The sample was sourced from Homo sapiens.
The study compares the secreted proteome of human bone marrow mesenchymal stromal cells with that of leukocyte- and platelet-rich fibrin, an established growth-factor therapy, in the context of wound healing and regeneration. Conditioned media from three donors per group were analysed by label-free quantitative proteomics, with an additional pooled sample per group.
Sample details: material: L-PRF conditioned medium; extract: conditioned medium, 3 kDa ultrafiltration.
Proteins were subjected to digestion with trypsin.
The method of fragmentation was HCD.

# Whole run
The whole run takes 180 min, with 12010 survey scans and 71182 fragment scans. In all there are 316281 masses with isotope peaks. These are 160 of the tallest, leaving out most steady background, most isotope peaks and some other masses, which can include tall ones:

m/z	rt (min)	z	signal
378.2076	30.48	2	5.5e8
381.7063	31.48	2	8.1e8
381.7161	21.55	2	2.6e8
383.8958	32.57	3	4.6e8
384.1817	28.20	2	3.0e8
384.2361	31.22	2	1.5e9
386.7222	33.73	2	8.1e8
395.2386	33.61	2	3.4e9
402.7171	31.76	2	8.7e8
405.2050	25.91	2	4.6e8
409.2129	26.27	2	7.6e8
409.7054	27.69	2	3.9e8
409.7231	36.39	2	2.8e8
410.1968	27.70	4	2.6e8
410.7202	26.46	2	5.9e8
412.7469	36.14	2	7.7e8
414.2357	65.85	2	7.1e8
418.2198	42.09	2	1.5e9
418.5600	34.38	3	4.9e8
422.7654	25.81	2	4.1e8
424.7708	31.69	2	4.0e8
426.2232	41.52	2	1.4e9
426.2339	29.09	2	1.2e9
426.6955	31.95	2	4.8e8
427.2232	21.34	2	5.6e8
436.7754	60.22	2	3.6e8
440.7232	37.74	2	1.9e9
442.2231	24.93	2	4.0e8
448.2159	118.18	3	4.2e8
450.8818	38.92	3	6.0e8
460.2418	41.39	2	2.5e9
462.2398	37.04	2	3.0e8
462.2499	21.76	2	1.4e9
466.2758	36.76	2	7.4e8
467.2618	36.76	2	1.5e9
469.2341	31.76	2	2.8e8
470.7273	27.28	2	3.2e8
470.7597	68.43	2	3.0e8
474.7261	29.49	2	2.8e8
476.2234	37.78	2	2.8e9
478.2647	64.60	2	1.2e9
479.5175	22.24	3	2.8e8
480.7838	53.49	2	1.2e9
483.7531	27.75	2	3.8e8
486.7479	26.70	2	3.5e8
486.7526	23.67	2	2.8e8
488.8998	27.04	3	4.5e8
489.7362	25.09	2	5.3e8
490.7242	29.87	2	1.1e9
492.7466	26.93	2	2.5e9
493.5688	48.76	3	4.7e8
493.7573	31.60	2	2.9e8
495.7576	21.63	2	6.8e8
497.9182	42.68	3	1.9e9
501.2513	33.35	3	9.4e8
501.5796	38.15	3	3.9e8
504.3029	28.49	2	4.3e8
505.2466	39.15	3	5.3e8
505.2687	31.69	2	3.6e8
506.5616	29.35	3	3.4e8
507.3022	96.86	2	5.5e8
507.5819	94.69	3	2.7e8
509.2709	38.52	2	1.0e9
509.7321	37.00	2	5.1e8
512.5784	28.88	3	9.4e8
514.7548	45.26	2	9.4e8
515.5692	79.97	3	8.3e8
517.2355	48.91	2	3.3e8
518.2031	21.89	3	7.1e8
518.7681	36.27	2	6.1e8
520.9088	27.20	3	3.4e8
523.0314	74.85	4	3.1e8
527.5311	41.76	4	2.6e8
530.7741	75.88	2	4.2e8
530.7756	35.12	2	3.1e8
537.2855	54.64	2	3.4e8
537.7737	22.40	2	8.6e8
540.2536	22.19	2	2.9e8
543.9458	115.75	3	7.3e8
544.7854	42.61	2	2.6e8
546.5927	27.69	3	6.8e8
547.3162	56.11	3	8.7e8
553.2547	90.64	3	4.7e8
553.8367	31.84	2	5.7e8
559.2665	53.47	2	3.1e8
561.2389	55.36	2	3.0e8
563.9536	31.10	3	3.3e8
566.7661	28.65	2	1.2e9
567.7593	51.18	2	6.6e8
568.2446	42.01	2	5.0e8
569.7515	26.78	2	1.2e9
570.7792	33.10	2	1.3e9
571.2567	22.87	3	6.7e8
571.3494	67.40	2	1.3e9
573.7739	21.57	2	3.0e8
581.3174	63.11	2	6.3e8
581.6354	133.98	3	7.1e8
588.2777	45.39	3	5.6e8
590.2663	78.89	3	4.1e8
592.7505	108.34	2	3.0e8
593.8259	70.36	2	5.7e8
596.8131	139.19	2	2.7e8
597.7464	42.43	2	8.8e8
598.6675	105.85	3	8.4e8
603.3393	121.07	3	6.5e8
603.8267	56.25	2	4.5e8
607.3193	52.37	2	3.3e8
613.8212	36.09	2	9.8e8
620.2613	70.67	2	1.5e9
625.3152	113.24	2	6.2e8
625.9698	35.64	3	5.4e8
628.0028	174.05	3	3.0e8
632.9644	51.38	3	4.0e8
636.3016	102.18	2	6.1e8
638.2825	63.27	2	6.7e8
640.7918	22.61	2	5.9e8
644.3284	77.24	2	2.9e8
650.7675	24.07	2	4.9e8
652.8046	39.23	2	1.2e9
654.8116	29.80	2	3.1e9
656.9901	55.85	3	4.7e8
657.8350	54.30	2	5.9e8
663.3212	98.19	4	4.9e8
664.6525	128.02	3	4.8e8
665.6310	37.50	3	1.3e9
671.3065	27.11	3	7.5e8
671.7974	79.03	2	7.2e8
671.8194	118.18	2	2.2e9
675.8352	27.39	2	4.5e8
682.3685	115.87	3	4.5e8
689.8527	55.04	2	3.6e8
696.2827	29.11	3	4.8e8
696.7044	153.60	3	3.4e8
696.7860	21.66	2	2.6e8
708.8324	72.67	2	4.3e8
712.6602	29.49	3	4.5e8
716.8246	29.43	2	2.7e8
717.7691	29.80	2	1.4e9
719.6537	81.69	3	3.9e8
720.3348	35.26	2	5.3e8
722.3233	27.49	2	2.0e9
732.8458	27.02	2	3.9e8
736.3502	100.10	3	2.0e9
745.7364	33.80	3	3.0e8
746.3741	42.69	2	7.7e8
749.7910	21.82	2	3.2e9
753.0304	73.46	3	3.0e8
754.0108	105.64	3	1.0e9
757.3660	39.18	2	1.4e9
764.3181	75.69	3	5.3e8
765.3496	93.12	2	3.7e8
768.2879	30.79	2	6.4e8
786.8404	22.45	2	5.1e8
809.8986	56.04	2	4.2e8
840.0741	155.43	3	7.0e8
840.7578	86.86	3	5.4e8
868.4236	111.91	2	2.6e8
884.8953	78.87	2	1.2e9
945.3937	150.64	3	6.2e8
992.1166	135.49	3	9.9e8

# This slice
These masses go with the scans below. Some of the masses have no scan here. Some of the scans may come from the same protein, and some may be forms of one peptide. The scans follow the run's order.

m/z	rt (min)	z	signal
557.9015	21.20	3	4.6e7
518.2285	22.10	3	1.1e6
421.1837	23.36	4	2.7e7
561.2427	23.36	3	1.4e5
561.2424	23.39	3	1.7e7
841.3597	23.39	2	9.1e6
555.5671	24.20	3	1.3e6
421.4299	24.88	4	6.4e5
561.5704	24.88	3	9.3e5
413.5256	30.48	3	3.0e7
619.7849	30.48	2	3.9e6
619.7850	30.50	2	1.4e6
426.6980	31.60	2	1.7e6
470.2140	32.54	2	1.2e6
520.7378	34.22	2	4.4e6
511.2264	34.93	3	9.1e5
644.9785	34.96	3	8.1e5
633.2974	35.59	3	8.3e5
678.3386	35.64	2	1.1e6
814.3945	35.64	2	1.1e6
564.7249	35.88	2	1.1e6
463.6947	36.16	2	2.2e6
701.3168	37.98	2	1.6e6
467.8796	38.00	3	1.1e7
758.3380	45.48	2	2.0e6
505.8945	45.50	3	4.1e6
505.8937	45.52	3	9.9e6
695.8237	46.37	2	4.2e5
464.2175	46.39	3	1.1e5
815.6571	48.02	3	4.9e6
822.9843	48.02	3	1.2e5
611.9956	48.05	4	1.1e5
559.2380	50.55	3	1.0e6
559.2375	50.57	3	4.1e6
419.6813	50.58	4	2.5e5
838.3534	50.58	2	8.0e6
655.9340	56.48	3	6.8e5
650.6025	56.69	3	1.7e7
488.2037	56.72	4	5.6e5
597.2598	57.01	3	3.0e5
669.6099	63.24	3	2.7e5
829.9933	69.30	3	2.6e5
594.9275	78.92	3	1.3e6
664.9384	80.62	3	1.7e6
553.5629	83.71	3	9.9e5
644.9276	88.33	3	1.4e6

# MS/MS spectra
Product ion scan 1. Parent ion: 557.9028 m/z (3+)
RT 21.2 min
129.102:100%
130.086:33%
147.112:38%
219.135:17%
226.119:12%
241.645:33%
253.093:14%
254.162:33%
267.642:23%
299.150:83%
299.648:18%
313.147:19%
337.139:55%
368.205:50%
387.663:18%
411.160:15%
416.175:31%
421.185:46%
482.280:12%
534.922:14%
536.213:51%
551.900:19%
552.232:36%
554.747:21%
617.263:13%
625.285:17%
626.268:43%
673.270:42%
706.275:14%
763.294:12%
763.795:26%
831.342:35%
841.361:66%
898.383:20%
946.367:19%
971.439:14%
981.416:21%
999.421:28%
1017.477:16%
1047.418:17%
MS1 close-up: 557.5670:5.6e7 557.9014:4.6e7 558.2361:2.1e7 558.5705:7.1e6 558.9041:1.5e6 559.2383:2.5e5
Putative peptide: PRNPC(cam)TDGTHDC(cam)NK
Match probability: 0.99
Peak annotations:
ion	m/z
y1-18	129.102
y1-17	130.086
y1	147.112
internal-HD	253.093
b2	254.162
b5^2	313.147
y5^2	337.139
b3	368.205
y6^2	387.663
internal-DGTH	411.160
y7^2	416.175
y3	421.185
y4	536.213
parent-18^3	551.900
parent-17^3	552.232
b5	625.285
b11^2	626.268
y5	673.270
b12^2	706.275
b13^2	763.294
y7	831.342
b7	841.361
b8	898.383
y8	946.367
a9	971.439
b9-18	981.416
b9	999.421
y9	1047.418

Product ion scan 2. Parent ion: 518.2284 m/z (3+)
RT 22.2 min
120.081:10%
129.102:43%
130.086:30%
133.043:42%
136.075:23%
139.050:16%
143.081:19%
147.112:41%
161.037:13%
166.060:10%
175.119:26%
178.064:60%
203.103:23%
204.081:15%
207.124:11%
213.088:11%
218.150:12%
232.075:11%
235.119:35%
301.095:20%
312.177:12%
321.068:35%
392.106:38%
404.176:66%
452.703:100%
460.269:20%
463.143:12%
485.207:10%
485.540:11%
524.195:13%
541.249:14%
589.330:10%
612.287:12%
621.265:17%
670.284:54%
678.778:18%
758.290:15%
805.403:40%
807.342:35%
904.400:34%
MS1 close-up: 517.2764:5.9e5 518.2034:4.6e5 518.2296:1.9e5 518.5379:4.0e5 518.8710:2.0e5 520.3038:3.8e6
Putative peptide: VPDAC(cam)FNHNGEHR
Match probability: 0.80
Peak annotations:
ion	m/z
imm F	120.081
imm C(cam)	133.043
y1	175.119
y2	312.177
y12^3	485.207
y12^3 M+1	485.540
y5	612.287
y11^2	678.778

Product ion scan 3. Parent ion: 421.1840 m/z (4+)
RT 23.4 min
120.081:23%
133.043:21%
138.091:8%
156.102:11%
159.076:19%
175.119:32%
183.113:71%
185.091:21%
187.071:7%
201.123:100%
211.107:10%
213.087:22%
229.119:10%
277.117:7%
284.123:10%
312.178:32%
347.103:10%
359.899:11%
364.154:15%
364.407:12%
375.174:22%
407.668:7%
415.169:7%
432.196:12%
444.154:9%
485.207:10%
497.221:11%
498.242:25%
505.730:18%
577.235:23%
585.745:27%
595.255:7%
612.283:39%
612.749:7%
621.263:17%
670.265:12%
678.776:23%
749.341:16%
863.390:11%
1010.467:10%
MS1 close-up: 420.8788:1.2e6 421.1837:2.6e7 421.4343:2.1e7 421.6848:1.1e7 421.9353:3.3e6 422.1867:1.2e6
Putative peptide: EVPDAC(cam)FNHNGEHR
Match probability: 0.99
Peak annotations:
ion	m/z
imm F	120.081
imm C(cam)	133.043
internal-DA-28	159.076
y1	175.119
internal-PD-28	185.091
internal-DA	187.071
a2	201.123
b2-18	211.107
internal-PD	213.087
b2	229.119
internal-PDA	284.123
y2	312.178
internal-DAC(cam)	347.103
y12^4	364.154
y12^4 M+1	364.407
y6^2	375.174
y7^2	432.196
internal-PDAC(cam)	444.154
y12^3	485.207
y8-17^2	497.221
y4	498.242
y8^2	505.730
y9-17^2	577.235
y9^2	585.745
y5-17	595.255
y5	612.283
b11-17^2	612.749
b11^2	621.263
y11-17^2	670.265
y11^2	678.776
y6	749.341
y7	863.390
y8	1010.467

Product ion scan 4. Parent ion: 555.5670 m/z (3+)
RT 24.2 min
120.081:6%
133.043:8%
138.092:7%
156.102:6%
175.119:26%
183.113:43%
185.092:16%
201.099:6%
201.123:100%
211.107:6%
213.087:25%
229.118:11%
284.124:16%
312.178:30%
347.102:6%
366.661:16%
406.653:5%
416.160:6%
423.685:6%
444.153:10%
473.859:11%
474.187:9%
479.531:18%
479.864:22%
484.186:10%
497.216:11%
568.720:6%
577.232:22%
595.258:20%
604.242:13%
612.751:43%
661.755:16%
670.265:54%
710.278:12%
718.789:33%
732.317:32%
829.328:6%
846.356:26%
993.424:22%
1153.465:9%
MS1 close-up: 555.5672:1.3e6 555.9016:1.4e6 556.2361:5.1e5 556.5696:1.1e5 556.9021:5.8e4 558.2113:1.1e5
Relative to scan 3, the neutral mass is about 17.03 Da lighter. Recurring here: scan 3's b2, y1 and y2. Moved by the same mass, divided by the ion's charge: scan 3's y5 to 595.258, y6 to 732.317, y6^2 to 366.661, y7 to 846.356, y7^2 to 423.685.
Putative peptide: EVPDAC(cam)FNHN(-nh3)GEHR
Match probability: 0.70
Peak annotations:
ion	m/z
imm F	120.081
imm C(cam)	133.043
y1	175.119
internal-PD-28	185.092
a2	201.123
b2-18	211.107
internal-PD	213.087
b2	229.118
internal-PDA	284.124
y2	312.178
internal-DAC(cam)	347.102
y6^2	366.661
y7^2	423.685
internal-PDAC(cam)	444.153
y12^3	479.531
y12^3 M+1	479.864
y8^2	497.216
y9-17^2	568.720
y9^2	577.232
y5	595.258
y10-17^2	604.242
y11-17^2	661.755
y11^2	670.265
y12-17^2	710.278
y12^2	718.789
y6	732.317
y7-17	829.328
y7	846.356
y8	993.424
y9	1153.465

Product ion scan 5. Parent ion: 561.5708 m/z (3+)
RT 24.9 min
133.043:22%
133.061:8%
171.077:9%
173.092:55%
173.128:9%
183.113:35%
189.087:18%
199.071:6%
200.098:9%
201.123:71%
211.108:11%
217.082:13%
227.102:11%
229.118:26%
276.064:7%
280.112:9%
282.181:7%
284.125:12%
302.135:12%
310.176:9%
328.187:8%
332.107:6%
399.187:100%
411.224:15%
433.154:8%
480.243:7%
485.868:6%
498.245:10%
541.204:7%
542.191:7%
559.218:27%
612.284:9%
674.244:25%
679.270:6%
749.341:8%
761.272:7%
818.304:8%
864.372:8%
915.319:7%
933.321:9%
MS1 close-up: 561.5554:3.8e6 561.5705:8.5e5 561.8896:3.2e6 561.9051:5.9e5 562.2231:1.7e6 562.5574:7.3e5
Compared with scan 3, the neutral mass is about 0.98 Da heavier. The peaks in common include scan 3's b2, y4, y5 and y6. Moved by the same mass, divided by the ion's charge: scan 3's y7 to 864.372, y11^2 to 679.270.
Putative peptide: EVPDAC(cam)FN(deam)HNGEHR
Match probability: 0.90
Peak annotations:
ion	m/z
imm C(cam)	133.043
a2	201.123
b2-18	211.108
b2	229.118
internal-PDA	284.125
y4	498.245
y5	612.284
y11^2	679.270
y6	749.341
y7	864.372

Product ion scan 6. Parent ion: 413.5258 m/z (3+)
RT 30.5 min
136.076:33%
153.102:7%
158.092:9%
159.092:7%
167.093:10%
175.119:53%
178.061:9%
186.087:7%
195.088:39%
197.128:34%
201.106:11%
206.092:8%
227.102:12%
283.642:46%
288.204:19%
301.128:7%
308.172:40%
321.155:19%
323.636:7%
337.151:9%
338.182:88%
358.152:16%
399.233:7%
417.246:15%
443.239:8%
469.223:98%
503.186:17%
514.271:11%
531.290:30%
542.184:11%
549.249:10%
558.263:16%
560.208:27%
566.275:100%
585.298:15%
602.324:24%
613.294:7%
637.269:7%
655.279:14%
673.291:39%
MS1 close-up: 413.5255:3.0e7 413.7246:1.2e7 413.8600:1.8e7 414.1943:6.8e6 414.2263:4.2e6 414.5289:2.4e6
Putative peptide: LGHYSDPMYR
Match probability: 0.99
Peak annotations:
ion	m/z
imm Y	136.076
b2-18	153.102
y1-17	158.092
internal-GH-28	167.093
y1	175.119
internal-GH	195.088
y4^2	283.642
internal-HY	301.128
b3	308.172
y2-17	321.155
b6^2	337.151
y2	338.182
internal-GHY	358.152
y3	469.223
internal-HYSD	503.186
y4-17	549.249
b5	558.263
y4	566.275
b6-18	655.279
b6	673.291

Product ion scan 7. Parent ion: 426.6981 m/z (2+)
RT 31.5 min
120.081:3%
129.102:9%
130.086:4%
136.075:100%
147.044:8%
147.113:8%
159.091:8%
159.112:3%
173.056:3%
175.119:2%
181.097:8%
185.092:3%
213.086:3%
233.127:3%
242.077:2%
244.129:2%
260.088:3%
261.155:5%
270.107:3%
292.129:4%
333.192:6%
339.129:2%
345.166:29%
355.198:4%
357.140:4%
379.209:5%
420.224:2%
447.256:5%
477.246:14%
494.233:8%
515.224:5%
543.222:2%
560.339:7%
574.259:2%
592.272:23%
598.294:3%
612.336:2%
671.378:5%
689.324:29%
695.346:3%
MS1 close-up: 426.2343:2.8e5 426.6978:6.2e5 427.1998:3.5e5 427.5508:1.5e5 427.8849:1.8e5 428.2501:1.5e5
Putative peptide: YPDGSWK
Match probability: 0.99
Peak annotations:
ion	m/z
y1-18	129.102
y1-17	130.086
imm Y	136.075
y1	147.113
imm W	159.091
internal-DG	173.056
internal-PD-28	185.092
internal-PD	213.086
a2	233.127
internal-DGS-18	242.077
internal-DGS	260.088
internal-PDG	270.107
y2	333.192
y6^2	345.166
internal-PDGS	357.140
y3	420.224
y4	477.246
internal-PDGSW	543.222
y5-18	574.259
y5	592.272
y6	689.324

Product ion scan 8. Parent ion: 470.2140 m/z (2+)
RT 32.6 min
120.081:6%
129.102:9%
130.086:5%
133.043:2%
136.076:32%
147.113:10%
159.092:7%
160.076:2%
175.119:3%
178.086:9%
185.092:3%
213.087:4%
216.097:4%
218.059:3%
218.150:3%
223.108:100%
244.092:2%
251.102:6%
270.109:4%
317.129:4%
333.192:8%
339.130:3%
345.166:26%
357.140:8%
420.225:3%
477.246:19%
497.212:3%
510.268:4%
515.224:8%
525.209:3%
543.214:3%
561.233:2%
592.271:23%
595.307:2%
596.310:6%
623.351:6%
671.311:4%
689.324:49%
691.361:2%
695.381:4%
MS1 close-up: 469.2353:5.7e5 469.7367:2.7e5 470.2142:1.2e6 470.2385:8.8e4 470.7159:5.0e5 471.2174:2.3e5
Compared with scan 7, this peptide measures about 87.03 Da heavier. Shared peaks include scan 7's y1, y2, y3, y4, y5, y6 and y6^2.
Putative peptide: SYPDGSWK
Match probability: 0.99
Peak annotations:
ion	m/z
y1-18	129.102
y1-17	130.086
imm Y	136.076
y1	147.113
imm W	159.092
internal-PD-28	185.092
internal-PD	213.087
a2	223.108
b2	251.102
internal-PDG	270.109
y2	333.192
y6^2	345.166
internal-PDGS	357.140
y3	420.225
y4	477.246
y5	592.271
y6-18	671.311
y6	689.324

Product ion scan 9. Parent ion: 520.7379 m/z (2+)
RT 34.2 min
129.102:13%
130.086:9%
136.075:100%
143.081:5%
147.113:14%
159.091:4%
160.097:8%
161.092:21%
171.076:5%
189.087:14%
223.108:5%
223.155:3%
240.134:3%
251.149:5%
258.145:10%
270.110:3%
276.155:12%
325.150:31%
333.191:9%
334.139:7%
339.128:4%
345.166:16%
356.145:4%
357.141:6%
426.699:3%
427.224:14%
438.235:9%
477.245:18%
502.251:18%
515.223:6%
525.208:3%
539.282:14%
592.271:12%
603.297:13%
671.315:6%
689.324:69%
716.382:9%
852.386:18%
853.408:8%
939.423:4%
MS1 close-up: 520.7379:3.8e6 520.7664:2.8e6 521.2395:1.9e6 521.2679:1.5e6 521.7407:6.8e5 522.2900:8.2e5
Relative to scan 8, the neutral mass is about 101.05 Da heavier. Recurring here: scan 8's y1, y2, y4, y5, y6 and y6^2.
Putative peptide: TSYPDGSWK
Match probability: 0.99
Peak annotations:
ion	m/z
y1-18	129.102
y1-17	130.086
imm Y	136.075
y1	147.113
imm W	159.091
a2	161.092
b2-18	171.076
b2	189.087
internal-PDG	270.110
y2	333.191
b3-18	334.139
y6^2	345.166
internal-PDGS	357.141
y7^2	426.699
y4	477.245
y5	592.271
y6-18	671.315
y6	689.324
y7	852.386
y8	939.423

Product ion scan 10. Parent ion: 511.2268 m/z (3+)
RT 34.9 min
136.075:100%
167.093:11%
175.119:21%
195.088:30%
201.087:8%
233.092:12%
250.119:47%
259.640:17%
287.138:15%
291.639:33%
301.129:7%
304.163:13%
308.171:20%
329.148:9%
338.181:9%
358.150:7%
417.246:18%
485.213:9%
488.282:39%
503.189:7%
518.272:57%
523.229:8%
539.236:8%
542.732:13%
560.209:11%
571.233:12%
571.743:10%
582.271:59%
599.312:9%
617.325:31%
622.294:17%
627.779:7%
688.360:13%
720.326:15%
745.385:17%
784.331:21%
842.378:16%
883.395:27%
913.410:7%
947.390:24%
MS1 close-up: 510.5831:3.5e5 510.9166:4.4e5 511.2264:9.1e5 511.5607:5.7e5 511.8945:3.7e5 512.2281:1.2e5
Putative peptide: NYLGHYSDPM(ox)YR
Match probability: 0.98
Peak annotations:
ion	m/z
imm Y	136.075
internal-GH-28	167.093
y1	175.119
internal-GH	195.088
a2	250.119
y4-64^2	259.640
y4^2	291.639
internal-HY	301.129
internal-LGH	308.171
y2	338.181
internal-GHY	358.150
y3	485.213
internal-HYSD	503.189
y4-64	518.272
y9-64^2	539.236
y8^2	542.732
y9^2	571.233
y4	582.271
y10^2	627.779
y6-64	720.326
y6	784.331
y7-64	883.395
y7	947.390

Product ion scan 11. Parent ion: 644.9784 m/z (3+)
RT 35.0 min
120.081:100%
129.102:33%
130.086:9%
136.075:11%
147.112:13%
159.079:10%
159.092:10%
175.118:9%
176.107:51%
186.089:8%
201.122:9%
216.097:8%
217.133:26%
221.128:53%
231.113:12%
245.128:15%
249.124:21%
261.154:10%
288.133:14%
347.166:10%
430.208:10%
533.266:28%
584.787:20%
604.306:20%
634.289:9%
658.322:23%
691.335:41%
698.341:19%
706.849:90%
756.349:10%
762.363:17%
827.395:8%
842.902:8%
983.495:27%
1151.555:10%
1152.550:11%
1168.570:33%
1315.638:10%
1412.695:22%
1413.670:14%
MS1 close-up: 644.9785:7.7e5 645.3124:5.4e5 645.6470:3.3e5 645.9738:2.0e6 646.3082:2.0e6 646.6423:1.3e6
Putative peptide: FTGSQPFGQGVEH(cam)ATANK
Match probability: 0.30
Also possible: FTGSQPFGQGVE(cam)HATANK (0.05)
Peak annotations for the first candidate:
ion	m/z
imm F	120.081
y1-18	129.102
y1-17	130.086
y1	147.112
internal-SQ	216.097
internal-PF-28	217.133
a2	221.128
b2-18	231.113
internal-PF	245.128
b2	249.124
y2	261.154
b3-18	288.133
internal-QPFG	430.208
y11^2	584.787
y12^2	658.322
y13-17^2	698.341
y13^2	706.849
y14-17^2	762.363
y7	827.395
y16^2	842.902
y9	983.495
y11-17	1151.555
y11-17 M+1	1152.550
y11	1168.570
y12	1315.638
y13	1412.695

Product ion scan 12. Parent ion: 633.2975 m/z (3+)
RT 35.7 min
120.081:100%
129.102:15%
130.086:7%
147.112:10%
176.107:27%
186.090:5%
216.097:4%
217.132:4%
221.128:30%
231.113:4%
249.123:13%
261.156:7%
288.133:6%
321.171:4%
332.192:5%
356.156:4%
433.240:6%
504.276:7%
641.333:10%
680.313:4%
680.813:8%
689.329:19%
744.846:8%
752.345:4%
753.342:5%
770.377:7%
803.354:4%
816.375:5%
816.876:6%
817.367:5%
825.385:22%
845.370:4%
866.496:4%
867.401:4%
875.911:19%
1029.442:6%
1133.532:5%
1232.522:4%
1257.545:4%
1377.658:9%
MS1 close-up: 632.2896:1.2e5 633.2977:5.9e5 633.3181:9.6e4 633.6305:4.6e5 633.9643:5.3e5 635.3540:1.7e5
Putative peptide: no confident match

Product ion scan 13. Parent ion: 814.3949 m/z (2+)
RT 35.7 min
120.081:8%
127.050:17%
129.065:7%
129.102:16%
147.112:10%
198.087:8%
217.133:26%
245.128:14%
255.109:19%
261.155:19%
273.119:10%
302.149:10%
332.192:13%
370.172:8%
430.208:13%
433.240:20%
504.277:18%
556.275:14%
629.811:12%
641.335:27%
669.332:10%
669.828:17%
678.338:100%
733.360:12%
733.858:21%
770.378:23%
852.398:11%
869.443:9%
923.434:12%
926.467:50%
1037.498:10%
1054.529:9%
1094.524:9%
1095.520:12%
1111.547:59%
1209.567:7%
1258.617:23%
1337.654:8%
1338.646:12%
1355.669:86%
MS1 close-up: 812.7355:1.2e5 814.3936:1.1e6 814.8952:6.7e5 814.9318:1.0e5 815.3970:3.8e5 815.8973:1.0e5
Putative peptide: GSQPFGQGVEHATANK
Match probability: 0.99
Peak annotations:
ion	m/z
imm F	120.081
b2-18	127.050
y1-18	129.102
y1	147.112
internal-PF-28	217.133
internal-PF	245.128
b3-18	255.109
y2	261.155
b3	273.119
internal-PFG	302.149
y3	332.192
b4	370.172
internal-QPFG	430.208
y4	433.240
y5	504.277
y11^2	556.275
y12^2	629.811
y6	641.335
y13-18^2	669.332
y13-17^2	669.828
y13^2	678.338
y14-18^2	733.360
y14-17^2	733.858
y7	770.378
y8	869.443
y9	926.467
y10-17	1037.498
y10	1054.529
y11-17	1094.524
y11-17 M+1	1095.520
y11	1111.547
y12	1258.617
y13-18	1337.654
y13-17	1338.646
y13	1355.669

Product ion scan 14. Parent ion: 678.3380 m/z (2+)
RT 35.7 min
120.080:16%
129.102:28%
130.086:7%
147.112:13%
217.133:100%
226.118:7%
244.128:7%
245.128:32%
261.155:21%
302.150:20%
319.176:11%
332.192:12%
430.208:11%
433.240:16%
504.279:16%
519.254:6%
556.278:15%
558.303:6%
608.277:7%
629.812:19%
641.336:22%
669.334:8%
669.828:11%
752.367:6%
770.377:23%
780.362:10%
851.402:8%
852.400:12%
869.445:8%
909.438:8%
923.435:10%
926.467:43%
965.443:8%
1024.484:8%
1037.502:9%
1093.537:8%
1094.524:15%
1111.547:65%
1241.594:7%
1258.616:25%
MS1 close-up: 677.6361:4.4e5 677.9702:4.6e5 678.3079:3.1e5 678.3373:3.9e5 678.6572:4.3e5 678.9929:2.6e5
Relative to scan 13, this peptide measures about 272.11 Da lighter. The two peak together, so the shorter may have broken off the longer in the ion source. The peaks in common include that scan's y6, y7, y8, y9, y11, y11^2, y12 and y12^2.
Putative peptide: PFGQGVEHATANK
Match probability: 0.99
Peak annotations:
ion	m/z
imm F	120.080
y1-18	129.102
y1-17	130.086
y1	147.112
a2	217.133
y2-17	244.128
b2	245.128
y2	261.155
b3	302.150
y3	332.192
b4	430.208
y4	433.240
y5	504.279
y10-17^2	519.254
y11^2	556.278
y12^2	629.812
y6	641.336
parent-18^2	669.334
parent-17^2	669.828
y7-18	752.367
y7	770.377
b8	852.400
y8	869.445
y9-17	909.438
b9	923.435
y9	926.467
b10	1024.484
y10-17	1037.502
y11-18	1093.537
y11-17	1094.524
y11	1111.547
y12-17	1241.594
y12	1258.616

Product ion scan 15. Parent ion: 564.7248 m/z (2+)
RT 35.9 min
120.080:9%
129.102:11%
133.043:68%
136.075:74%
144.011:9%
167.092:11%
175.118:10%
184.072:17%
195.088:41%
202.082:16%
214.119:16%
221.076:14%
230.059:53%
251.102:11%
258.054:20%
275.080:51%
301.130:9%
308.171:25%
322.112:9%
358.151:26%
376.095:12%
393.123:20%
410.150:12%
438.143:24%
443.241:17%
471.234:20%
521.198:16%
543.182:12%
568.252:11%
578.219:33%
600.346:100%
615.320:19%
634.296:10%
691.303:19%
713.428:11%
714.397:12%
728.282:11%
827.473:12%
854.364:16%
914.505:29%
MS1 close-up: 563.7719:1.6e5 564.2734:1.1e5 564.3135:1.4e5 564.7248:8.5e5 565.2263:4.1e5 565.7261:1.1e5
Putative peptide: C(cam)NYLGHYSD
Match probability: 0.99
Peak annotations:
ion	m/z
a1	133.043
imm Y	136.075
y2	221.076
b2-17	258.054
b2	275.080
internal-LGH	308.171
internal-GHY	358.151
a3	410.150
b3	438.143
internal-YLGH	471.234
y4	521.198
y5	578.219
y6	691.303
b6-17	728.282
y7	854.364

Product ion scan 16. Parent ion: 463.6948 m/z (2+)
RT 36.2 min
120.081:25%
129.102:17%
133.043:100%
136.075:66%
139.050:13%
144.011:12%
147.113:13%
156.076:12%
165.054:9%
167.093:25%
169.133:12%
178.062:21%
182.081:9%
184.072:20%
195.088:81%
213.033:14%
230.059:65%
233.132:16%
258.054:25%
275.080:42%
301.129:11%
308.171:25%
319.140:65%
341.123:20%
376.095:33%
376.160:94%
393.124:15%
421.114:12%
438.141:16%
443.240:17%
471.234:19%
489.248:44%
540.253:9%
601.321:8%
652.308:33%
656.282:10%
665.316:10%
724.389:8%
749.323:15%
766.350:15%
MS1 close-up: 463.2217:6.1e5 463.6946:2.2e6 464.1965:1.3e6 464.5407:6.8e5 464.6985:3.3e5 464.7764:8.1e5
Against scan 15, the neutral mass is about 202.06 Da lighter. Shared peaks include that scan's b2 and b3. Moved by the same mass: that scan's y4 to 319.140 (y2 here), y5 to 376.160 (y3 here), y6 to 489.248 (y4 here), y7 to 652.308 (y5 here).
Putative peptide: C(cam)NYLGHY
Match probability: 0.99
Peak annotations:
ion	m/z
a1	133.043
imm Y	136.075
internal-GH-28	167.093
y1	182.081
internal-GH	195.088
b2-17	258.054
b2	275.080
y2-18	301.129
internal-LGH	308.171
y2	319.140
y3	376.160
b3-17	421.114
b3	438.141
y4-18	471.234
y4	489.248
y5	652.308
y6-17	749.323
y6	766.350

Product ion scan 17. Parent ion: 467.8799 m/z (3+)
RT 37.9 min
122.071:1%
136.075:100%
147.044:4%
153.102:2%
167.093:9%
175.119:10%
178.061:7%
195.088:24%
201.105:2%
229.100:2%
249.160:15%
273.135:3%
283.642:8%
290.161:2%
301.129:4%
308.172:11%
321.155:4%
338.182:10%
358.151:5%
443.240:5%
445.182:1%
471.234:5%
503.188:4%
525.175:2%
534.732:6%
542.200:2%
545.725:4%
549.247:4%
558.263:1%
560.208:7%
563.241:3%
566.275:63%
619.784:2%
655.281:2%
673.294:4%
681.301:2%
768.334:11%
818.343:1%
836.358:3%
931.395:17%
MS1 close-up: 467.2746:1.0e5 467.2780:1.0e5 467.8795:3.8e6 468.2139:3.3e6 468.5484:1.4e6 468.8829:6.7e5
Compared with scan 6, this peptide measures about 163.06 Da heavier. The peaks in common include scan 6's y1, y2, y4 and y4^2. Moved by the same mass: scan 6's b3 to 471.234 (b4 here), b6 to 836.358 (b7 here).
Putative peptide: YLGHYSDPMYR
Match probability: 0.99
Peak annotations:
ion	m/z
imm Y	136.075
internal-GH-28	167.093
y1	175.119
internal-GH	195.088
internal-PM-28	201.105
internal-PM	229.100
a2	249.160
internal-HY-28	273.135
y4^2	283.642
internal-HY	301.129
internal-LGH	308.172
y2-17	321.155
y2	338.182
internal-GHY	358.151
a4	443.240
internal-GHYS	445.182
b4	471.234
internal-HYSD	503.188
y8^2	534.732
y4-17	549.247
y9^2	563.241
y4	566.275
y10^2	619.784
y5	681.301
y6	768.334
b7-18	818.343
b7	836.358
y7	931.395

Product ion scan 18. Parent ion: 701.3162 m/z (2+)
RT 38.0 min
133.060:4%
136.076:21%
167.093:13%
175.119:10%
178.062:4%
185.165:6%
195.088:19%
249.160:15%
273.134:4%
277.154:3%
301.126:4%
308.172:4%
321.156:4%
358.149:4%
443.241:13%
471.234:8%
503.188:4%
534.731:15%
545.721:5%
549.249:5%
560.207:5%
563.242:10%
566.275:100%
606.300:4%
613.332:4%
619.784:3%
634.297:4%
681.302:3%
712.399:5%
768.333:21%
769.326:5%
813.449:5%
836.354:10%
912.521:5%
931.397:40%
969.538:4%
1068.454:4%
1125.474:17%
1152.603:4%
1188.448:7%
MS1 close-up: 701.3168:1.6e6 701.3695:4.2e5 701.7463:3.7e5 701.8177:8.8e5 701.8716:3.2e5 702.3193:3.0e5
The same neutral mass as scan 17, in a different charge state and at about the same time. Shared peaks include that scan's y1, y4, y5, y6, y7, y8^2, y9^2 and y10^2.
Putative peptide: YLGHYSDPMYR
Match probability: 0.99
Peak annotations:
ion	m/z
imm Y	136.076
internal-GH-28	167.093
y1	175.119
internal-GH	195.088
a2	249.160
internal-HY-28	273.134
b2	277.154
internal-HY	301.126
internal-LGH	308.172
y2-17	321.156
internal-GHY	358.149
a4	443.241
b4	471.234
internal-HYSD	503.188
y8^2	534.731
y4-17	549.249
y9^2	563.242
y4	566.275
a5	606.300
y10^2	619.784
b5	634.297
y5	681.302
y6	768.333
b7	836.354
y7	931.397
y8	1068.454
y9	1125.474

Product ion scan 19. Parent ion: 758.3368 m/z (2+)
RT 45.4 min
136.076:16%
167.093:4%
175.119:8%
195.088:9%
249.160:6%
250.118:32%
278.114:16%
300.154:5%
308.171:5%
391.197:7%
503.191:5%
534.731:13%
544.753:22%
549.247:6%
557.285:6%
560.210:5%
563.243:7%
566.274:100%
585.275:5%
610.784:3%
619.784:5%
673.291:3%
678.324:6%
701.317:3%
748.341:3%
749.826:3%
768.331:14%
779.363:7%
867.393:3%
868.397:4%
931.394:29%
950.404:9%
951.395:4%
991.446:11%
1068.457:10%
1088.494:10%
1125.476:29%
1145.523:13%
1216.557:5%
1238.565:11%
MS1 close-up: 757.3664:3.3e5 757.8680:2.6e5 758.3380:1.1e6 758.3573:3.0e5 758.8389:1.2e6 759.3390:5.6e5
Relative to scan 10, the neutral mass is about 16.00 Da lighter. Recurring here: that scan's y1. Shifted by that mass, divided by the ion's charge: that scan's y4 to 566.274, y6 to 768.331, y7 to 931.394, y8^2 to 534.731, y9^2 to 563.243.
Putative peptide: NYLGHYSDPMYR
Match probability: 0.99
Peak annotations:
ion	m/z
imm Y	136.076
internal-GH-28	167.093
y1	175.119
internal-GH	195.088
a2	250.118
b2	278.114
internal-LGH	308.171
b3	391.197
internal-HYSD	503.191
y8^2	534.731
y4-17	549.247
a5	557.285
y9^2	563.243
y4	566.274
b5	585.275
y10-18^2	610.784
y10^2	619.784
y11^2	701.317
b6	748.341
parent-17^2	749.826
y6	768.331
y7	931.394
b8	950.404
y8	1068.457
y9	1125.476
y10	1238.565

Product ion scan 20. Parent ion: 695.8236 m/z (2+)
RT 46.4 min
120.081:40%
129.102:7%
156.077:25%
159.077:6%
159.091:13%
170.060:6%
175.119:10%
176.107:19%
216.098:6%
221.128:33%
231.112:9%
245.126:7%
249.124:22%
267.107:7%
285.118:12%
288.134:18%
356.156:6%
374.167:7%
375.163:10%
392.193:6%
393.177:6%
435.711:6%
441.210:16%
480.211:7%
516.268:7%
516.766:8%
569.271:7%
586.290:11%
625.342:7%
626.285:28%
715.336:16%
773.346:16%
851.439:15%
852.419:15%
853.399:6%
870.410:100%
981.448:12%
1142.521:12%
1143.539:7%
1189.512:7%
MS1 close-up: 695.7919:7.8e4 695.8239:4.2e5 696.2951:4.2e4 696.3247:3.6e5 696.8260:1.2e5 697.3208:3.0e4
Putative peptide: FTGSQPFGQGVEH
Match probability: 0.99
Peak annotations:
ion	m/z
imm F	120.081
y1	156.077
internal-TG	159.077
internal-SQ	216.098
a2	221.128
b2-18	231.112
internal-PF	245.126
b2	249.124
y2-18	267.107
y2	285.118
b3-18	288.134
internal-TGSQ	374.167
b4-18	375.163
b4	393.177
y8^2	435.711
y4	441.210
y5	569.271
y6	626.285
y7	773.346
y8-17	853.399
y8	870.410
y9-17	981.448
y11	1142.521

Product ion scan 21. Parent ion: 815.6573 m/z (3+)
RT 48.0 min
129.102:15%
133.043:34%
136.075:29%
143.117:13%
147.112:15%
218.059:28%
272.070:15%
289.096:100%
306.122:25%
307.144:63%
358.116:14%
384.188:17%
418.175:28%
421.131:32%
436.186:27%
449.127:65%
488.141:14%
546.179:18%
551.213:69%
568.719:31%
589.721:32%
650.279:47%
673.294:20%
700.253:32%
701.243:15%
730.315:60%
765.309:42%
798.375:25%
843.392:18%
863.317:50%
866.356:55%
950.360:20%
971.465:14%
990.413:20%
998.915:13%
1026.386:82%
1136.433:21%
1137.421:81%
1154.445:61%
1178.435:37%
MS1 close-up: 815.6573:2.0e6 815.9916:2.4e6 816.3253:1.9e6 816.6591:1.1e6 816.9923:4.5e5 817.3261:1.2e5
Putative peptide: C(cam)GAC(cam)PPGYSGNGIQC(cam)TDVDEC(cam)K
Match probability: 0.99
Peak annotations:
ion	m/z
y1-18	129.102
a1	133.043
imm Y	136.075
y1	147.112
b2	218.059
b3	289.096
y2	307.144
y3-18	418.175
a4	421.131
y3	436.186
b4	449.127
b5	546.179
y4	551.213
y9-18^2	568.719
y5	650.279
b7	700.253
y6	765.309
b8	863.317
y7	866.356
y18-17^2	990.413
y18^2	998.915
y8	1026.386
y9-18	1136.433
y9-17	1137.421
y9	1154.445
b12	1178.435

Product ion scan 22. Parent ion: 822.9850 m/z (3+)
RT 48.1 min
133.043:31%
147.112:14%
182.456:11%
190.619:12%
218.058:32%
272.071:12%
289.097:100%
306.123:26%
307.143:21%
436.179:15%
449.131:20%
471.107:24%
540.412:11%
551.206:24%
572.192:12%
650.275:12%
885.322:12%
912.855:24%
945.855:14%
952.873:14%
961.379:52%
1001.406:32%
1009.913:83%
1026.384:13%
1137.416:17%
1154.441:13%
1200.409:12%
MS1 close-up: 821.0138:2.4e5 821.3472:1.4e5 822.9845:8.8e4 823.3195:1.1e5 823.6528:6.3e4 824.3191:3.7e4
Putative peptide: not identified

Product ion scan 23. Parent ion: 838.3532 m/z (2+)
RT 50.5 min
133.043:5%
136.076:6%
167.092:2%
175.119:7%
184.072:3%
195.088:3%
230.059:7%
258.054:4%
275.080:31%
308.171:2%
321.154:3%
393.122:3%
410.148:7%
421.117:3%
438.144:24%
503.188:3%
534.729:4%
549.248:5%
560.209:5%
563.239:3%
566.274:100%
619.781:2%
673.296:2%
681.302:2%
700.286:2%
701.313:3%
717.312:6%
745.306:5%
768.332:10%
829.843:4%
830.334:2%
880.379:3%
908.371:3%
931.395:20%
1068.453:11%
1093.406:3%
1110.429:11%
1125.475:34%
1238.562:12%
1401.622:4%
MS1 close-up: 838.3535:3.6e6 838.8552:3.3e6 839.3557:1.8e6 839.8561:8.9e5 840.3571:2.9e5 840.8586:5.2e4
Compared with scan 19, this peptide measures about 160.03 Da heavier. Shared peaks include that scan's y7, y8, y8^2, y9, y9^2, y10, y10^2 and y11^2. Shifted by that mass: scan 19's b2 to 438.144 (b3 here), b5 to 745.306 (b6 here), b6 to 908.371 (b7 here), b8 to 1110.429 (b9 here).
Putative peptide: C(cam)NYLGHYSDPMYR
Match probability: 0.99
Peak annotations:
ion	m/z
a1	133.043
imm Y	136.076
internal-GH-28	167.092
y1	175.119
internal-GH	195.088
b2-17	258.054
b2	275.080
internal-LGH	308.171
y2-17	321.154
a3	410.148
b3-17	421.117
b3	438.144
internal-HYSD	503.188
y8^2	534.729
y4-17	549.248
y9^2	563.239
y4	566.274
y10^2	619.781
y5	681.302
y11^2	701.313
a6	717.312
b6	745.306
y6	768.332
parent-17^2	829.843
a7	880.379
b7	908.371
y7	931.395
y8	1068.453
b9-17	1093.406
b9	1110.429
y9	1125.475
y10	1238.562
y11	1401.622

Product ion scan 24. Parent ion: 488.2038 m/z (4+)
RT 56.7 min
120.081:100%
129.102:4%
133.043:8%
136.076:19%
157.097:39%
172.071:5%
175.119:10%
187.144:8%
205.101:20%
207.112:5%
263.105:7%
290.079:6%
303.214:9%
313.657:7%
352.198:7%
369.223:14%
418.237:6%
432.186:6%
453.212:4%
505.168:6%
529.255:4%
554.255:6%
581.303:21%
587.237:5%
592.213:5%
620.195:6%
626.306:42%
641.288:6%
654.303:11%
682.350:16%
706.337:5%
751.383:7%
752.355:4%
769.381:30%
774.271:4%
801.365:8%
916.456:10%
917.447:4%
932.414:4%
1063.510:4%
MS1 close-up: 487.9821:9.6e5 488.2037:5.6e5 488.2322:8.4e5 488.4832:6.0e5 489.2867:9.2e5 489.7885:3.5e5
Putative peptide: C(cam)ENTDPGYNC(cam)LPC(cam)PPR
Match probability: 0.99
Peak annotations:
ion	m/z
a1	133.043
imm Y	136.076
y1	175.119
b2	290.079
y5^2	313.657
y3-17	352.198
y3	369.223
internal-PGYN	432.186
b4	505.168
y4	529.255
internal-PGYNC(cam)	592.213
b5	620.195
y5	626.306
b7	774.271

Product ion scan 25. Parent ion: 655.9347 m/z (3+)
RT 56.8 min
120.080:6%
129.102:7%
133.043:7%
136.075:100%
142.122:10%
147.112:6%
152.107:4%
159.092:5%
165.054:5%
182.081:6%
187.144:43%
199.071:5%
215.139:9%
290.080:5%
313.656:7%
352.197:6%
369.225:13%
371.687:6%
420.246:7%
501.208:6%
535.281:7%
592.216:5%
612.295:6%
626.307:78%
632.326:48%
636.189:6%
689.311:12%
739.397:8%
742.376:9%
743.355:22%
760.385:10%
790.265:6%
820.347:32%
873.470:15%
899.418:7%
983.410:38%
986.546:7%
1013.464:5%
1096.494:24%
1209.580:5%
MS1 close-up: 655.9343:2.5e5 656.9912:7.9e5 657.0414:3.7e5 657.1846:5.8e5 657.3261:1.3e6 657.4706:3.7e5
Putative peptide: C(cam)ENTDP(ox)GYNC(cam)LPC(cam)PPR
Match probability: 0.25
Peak annotations:
ion	m/z
a1	133.043
imm Y	136.075
b2	290.080
y5^2	313.656
y3-17	352.197
y3	369.225
y5	626.307
y6	739.397
b7	790.265
y7	899.418
y8	1013.464

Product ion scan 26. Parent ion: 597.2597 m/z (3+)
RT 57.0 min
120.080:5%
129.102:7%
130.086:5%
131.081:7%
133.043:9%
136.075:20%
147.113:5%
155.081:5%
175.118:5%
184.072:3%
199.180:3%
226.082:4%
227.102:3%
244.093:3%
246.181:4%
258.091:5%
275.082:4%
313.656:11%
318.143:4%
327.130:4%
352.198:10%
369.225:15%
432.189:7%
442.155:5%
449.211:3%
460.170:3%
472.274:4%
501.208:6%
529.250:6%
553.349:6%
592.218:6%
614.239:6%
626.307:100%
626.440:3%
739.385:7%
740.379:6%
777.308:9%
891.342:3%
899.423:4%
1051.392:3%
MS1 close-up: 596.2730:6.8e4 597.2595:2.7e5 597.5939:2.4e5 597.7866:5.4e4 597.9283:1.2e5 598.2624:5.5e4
Against scan 24, the neutral mass is about 160.03 Da lighter. Recurring here: that scan's y1, y3, y4, y5 and y5^2. Moved by the same mass: scan 24's b5 to 460.170 (b4 here), b7 to 614.239 (b6 here).
Putative peptide: ENTDPGYNC(cam)LPC(cam)PPR
Match probability: 0.99
Peak annotations:
ion	m/z
imm C(cam)	133.043
imm Y	136.075
internal-PG	155.081
y1	175.118
b2-18	226.082
b2	244.093
internal-PC(cam)	258.091
internal-NC(cam)	275.082
y5^2	313.656
internal-PGY	318.143
b3-18	327.130
y3-17	352.198
y3	369.225
internal-PGYN	432.189
b4-18	442.155
b4	460.170
y4	529.250
internal-PGYNC(cam)	592.218
b6	614.239
y5	626.307
y6	739.385
b7	777.308
b8	891.342
y7	899.423
b9	1051.392

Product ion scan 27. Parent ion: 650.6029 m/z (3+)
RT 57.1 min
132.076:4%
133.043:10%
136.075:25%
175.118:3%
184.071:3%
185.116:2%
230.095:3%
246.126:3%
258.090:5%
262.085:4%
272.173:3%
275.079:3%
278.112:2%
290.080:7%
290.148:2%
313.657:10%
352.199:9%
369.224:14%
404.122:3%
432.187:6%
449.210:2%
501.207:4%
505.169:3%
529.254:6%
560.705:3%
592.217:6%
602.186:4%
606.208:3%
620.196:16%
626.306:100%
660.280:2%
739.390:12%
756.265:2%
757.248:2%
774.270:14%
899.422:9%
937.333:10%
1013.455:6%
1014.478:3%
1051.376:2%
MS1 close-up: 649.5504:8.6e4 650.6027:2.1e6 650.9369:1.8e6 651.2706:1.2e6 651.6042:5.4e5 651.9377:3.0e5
The same neutral mass as scan 24, at another charge and at about the same time. Recurring here: that scan's b4, b5, b7, y1, y3, y4, y5 and y5^2.
Putative peptide: C(cam)ENTDPGYNC(cam)LPC(cam)PPR
Match probability: 0.99
Peak annotations:
ion	m/z
a1	133.043
imm Y	136.075
y1	175.118
y3^2	185.116
internal-PC(cam)-28	230.095
internal-PC(cam)	258.090
a2	262.085
y2	272.173
internal-NC(cam)	275.079
internal-YN	278.112
b2	290.080
y5^2	313.657
y3-17	352.199
y3	369.224
b3	404.122
internal-PGYN	432.187
b4	505.169
y4	529.254
internal-PGYNC(cam)	592.217
b5-18	602.186
b5	620.196
y5	626.306
y6	739.390
b7-18	756.265
b7-17	757.248
b7	774.270
y7	899.422
b8	937.333
y8	1013.455
b9	1051.376

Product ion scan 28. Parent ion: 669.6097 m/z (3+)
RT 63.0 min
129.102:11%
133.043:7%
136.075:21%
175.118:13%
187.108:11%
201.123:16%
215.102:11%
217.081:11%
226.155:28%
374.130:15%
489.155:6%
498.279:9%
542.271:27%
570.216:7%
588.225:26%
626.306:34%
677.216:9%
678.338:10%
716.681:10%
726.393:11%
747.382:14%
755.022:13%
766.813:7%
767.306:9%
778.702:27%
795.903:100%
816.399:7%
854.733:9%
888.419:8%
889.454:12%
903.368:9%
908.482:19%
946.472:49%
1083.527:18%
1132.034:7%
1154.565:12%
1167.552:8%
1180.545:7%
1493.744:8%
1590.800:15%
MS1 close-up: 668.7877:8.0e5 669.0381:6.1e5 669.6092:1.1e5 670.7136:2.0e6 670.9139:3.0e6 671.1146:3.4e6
Putative peptide: (cam)-C(cam)ENTDPGYNC(cam)LPC(cam)PPR
Match probability: 0.25
Also possible: C(cam)E(cam)NTDPGYNC(cam)LPC(cam)PPR (0.10)
Peak annotations for the first candidate:
ion	m/z
imm C(cam)	133.043
imm Y	136.075
y1	175.118
y5	626.306
b5	677.216

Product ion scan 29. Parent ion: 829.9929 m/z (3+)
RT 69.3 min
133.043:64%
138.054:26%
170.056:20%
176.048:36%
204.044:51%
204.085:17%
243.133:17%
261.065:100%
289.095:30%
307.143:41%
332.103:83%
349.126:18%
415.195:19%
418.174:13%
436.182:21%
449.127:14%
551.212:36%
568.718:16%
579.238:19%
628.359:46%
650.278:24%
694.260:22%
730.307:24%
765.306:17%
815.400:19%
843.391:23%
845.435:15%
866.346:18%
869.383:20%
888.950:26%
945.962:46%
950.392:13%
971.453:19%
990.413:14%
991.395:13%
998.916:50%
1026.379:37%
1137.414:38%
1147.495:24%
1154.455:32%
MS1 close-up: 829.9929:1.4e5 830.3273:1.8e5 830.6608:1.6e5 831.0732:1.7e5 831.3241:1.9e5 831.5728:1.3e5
Against scan 21, the neutral mass is about 43.01 Da heavier. The peaks in common include scan 21's y3, y4, y5, y6, y7, y8, y9 and y18^2. Shifted by that mass: scan 21's b2 to 261.065, b3 to 332.103.
Putative peptide: (carb)-C(cam)GAC(cam)PPGYSGNGIQC(cam)TDVDEC(cam)K
Match probability: 0.90
Peak annotations:
ion	m/z
imm C(cam)	133.043
a1	176.048
b1	204.044
b2	261.065
internal-QC(cam)	289.095
y2	307.143
b3	332.103
internal-PPGY	415.195
y3-18	418.174
y3	436.182
y4	551.212
y9-18^2	568.718
y5	650.278
y6	765.306
y7	866.346
y17^2	950.392
y18-17^2	990.413
y18^2	998.916
y8	1026.379
y9-17	1137.414
y9	1154.455

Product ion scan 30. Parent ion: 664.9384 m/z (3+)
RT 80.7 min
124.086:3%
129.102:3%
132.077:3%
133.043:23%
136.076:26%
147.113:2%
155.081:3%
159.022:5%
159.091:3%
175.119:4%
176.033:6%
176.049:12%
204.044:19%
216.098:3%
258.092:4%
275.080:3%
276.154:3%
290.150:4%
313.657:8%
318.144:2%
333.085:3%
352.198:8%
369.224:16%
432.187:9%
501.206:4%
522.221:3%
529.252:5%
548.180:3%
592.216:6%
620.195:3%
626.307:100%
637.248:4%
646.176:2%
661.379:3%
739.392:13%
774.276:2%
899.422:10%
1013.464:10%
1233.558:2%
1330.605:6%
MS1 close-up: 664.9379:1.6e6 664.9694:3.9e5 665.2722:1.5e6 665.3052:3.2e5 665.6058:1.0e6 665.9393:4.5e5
Compared with scan 27, this peptide measures about 43.01 Da heavier. Recurring here: scan 27's y1, y3, y4, y5, y5^2, y6, y7 and y8. Moved by the same mass: that scan's b2 to 333.085, b4 to 548.180.
Putative peptide: (carb)-C(cam)ENTDPGYNC(cam)LPC(cam)PPR
Match probability: 0.90
Peak annotations:
ion	m/z
imm C(cam)	133.043
imm Y	136.076
internal-PG	155.081
y1	175.119
a1	176.049
b1	204.044
internal-NT	216.098
internal-PC(cam)	258.092
internal-NC(cam)	275.080
y5^2	313.657
internal-PGY	318.144
b2	333.085
y3-17	352.198
y3	369.224
internal-PGYN	432.187
y4	529.252
b4	548.180
internal-PGYNC(cam)	592.216
y5	626.307
b5-17	646.176
y6	739.392
y7	899.422
y8	1013.464
y10	1233.558
y11	1330.605

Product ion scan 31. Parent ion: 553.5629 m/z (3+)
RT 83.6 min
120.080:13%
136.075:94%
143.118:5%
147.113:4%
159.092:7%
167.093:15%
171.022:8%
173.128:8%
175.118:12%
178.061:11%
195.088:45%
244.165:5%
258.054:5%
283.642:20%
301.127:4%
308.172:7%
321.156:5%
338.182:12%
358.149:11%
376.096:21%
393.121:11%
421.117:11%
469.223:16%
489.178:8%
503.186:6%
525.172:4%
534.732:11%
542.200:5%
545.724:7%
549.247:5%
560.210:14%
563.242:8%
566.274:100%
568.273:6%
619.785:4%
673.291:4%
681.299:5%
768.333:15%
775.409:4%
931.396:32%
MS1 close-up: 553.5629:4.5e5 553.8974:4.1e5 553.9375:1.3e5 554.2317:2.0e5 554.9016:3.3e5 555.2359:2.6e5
Compared with scan 23, the neutral mass is about 17.02 Da lighter. The peaks in common include scan 23's y1, y4, y5, y6, y7, y8^2, y9^2 and y10^2. Moved by the same mass: that scan's b2 to 258.054, b3 to 421.117.
Putative peptide: C(cam)N(-nh3)YLGHYSDPMYR
Match probability: 0.75
Peak annotations:
ion	m/z
imm Y	136.075
internal-GH-28	167.093
y1	175.118
internal-GH	195.088
b2	258.054
y4^2	283.642
internal-HY	301.127
internal-LGH	308.172
y2-17	321.156
y2	338.182
internal-GHY	358.149
a3	393.121
b3	421.117
y3	469.223
internal-HYSD	503.186
y8^2	534.732
y4-17	549.247
y9^2	563.242
y4	566.274
y10^2	619.785
y5	681.299
y6	768.333
y7	931.396

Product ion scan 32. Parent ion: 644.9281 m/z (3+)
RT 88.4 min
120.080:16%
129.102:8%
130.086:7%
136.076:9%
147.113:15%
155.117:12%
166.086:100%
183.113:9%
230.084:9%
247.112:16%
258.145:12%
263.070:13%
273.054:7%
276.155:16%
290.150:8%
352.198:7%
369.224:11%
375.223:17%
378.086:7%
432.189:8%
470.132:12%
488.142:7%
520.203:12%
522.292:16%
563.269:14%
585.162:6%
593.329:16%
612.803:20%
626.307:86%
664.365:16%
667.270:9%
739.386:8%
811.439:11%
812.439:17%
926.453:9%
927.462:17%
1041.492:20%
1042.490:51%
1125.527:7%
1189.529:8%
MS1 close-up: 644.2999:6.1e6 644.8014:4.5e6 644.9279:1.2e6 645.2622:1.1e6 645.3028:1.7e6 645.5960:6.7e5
Putative peptide: C(pyrocam)ENTDPGYNC(cam)LPC(cam)PPR
Match probability: 0.40
Peak annotations:
ion	m/z
imm Y	136.076
b2	273.054
y3-17	352.198
y3	369.224
internal-PGYN	432.189
b4-18	470.132
b4	488.142
b5-18	585.162
y5	626.307
y6	739.386

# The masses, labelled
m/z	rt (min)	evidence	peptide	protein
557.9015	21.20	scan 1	PRNPC(cam)TDGTHDC(cam)NK	THBS1
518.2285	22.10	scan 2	VPDAC(cam)FNHNGEHR (uncertain)	THBS1, if the peptide is right
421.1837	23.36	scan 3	EVPDAC(cam)FNHNGEHR	THBS1
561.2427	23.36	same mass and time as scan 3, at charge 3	EVPDAC(cam)FNHNGEHR	THBS1
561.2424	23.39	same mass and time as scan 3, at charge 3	EVPDAC(cam)FNHNGEHR	THBS1
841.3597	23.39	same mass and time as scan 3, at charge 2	EVPDAC(cam)FNHNGEHR	THBS1
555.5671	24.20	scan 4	EVPDAC(cam)FNHN(-nh3)GEHR (uncertain)	THBS1, if the peptide is right
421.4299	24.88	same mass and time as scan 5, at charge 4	EVPDAC(cam)FN(deam)HNGEHR	THBS1
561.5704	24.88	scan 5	EVPDAC(cam)FN(deam)HNGEHR	THBS1
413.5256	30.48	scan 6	LGHYSDPMYR	THBS1
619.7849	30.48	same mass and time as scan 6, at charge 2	LGHYSDPMYR	THBS1
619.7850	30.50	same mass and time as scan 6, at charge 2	LGHYSDPMYR	THBS1
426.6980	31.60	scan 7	YPDGSWK	THBS1
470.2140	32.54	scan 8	SYPDGSWK	THBS1
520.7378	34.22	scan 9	TSYPDGSWK	THBS1
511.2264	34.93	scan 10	NYLGHYSDPM(ox)YR	THBS1
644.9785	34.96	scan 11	FTGSQPFGQGVEH(cam)ATANK (only a guess)	THBS1, if the peptide is right
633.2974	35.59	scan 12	not assigned	-
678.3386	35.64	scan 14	PFGQGVEHATANK	THBS1
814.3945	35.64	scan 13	GSQPFGQGVEHATANK	THBS1
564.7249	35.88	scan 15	C(cam)NYLGHYSD	THBS1
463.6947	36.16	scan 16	C(cam)NYLGHY	THBS1
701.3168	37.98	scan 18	YLGHYSDPMYR	THBS1
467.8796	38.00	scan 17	YLGHYSDPMYR	THBS1
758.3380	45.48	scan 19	NYLGHYSDPMYR	THBS1
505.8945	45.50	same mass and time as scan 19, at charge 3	NYLGHYSDPMYR	THBS1
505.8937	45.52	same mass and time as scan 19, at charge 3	NYLGHYSDPMYR	THBS1
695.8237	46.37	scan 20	FTGSQPFGQGVEH	THBS1
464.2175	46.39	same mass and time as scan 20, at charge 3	FTGSQPFGQGVEH	THBS1
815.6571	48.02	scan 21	C(cam)GAC(cam)PPGYSGNGIQC(cam)TDVDEC(cam)K	THBS1
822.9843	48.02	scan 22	not assigned	-
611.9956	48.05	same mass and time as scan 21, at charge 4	C(cam)GAC(cam)PPGYSGNGIQC(cam)TDVDEC(cam)K	THBS1
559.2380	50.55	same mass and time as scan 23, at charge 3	C(cam)NYLGHYSDPMYR	THBS1
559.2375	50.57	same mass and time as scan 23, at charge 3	C(cam)NYLGHYSDPMYR	THBS1
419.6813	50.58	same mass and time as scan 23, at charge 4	C(cam)NYLGHYSDPMYR	THBS1
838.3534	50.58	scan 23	C(cam)NYLGHYSDPMYR	THBS1
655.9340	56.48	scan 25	C(cam)ENTDP(ox)GYNC(cam)LPC(cam)PPR (only a guess)	THBS1, if the peptide is right
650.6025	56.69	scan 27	C(cam)ENTDPGYNC(cam)LPC(cam)PPR	THBS1
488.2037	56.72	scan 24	C(cam)ENTDPGYNC(cam)LPC(cam)PPR	THBS1
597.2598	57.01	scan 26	ENTDPGYNC(cam)LPC(cam)PPR	THBS1
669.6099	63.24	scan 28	(cam)-C(cam)ENTDPGYNC(cam)LPC(cam)PPR (only a guess)	THBS1, if the peptide is right
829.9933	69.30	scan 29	(carb)-C(cam)GAC(cam)PPGYSGNGIQC(cam)TDVDEC(cam)K	THBS1
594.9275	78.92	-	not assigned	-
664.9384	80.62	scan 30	(carb)-C(cam)ENTDPGYNC(cam)LPC(cam)PPR	THBS1
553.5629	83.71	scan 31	C(cam)N(-nh3)YLGHYSDPMYR (uncertain)	THBS1, if the peptide is right
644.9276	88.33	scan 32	C(pyrocam)ENTDPGYNC(cam)LPC(cam)PPR (only a guess)	THBS1, if the peptide is right

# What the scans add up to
- Scans 1, 3, 5, 6, 7, 8, 9, 10, 13, 14, 15, 16, 17, 18, 19, 20, 21, 23, 24, 26, 27, 29 and 30: 17 peptides of Thrombospondin-1 (THBS1, P07996). These scans cover residues 563-641, 646-659 and 663-675 of its 1170 residues. Scans 2, 4, 11, 25, 28, 31 and 32 may belong here too.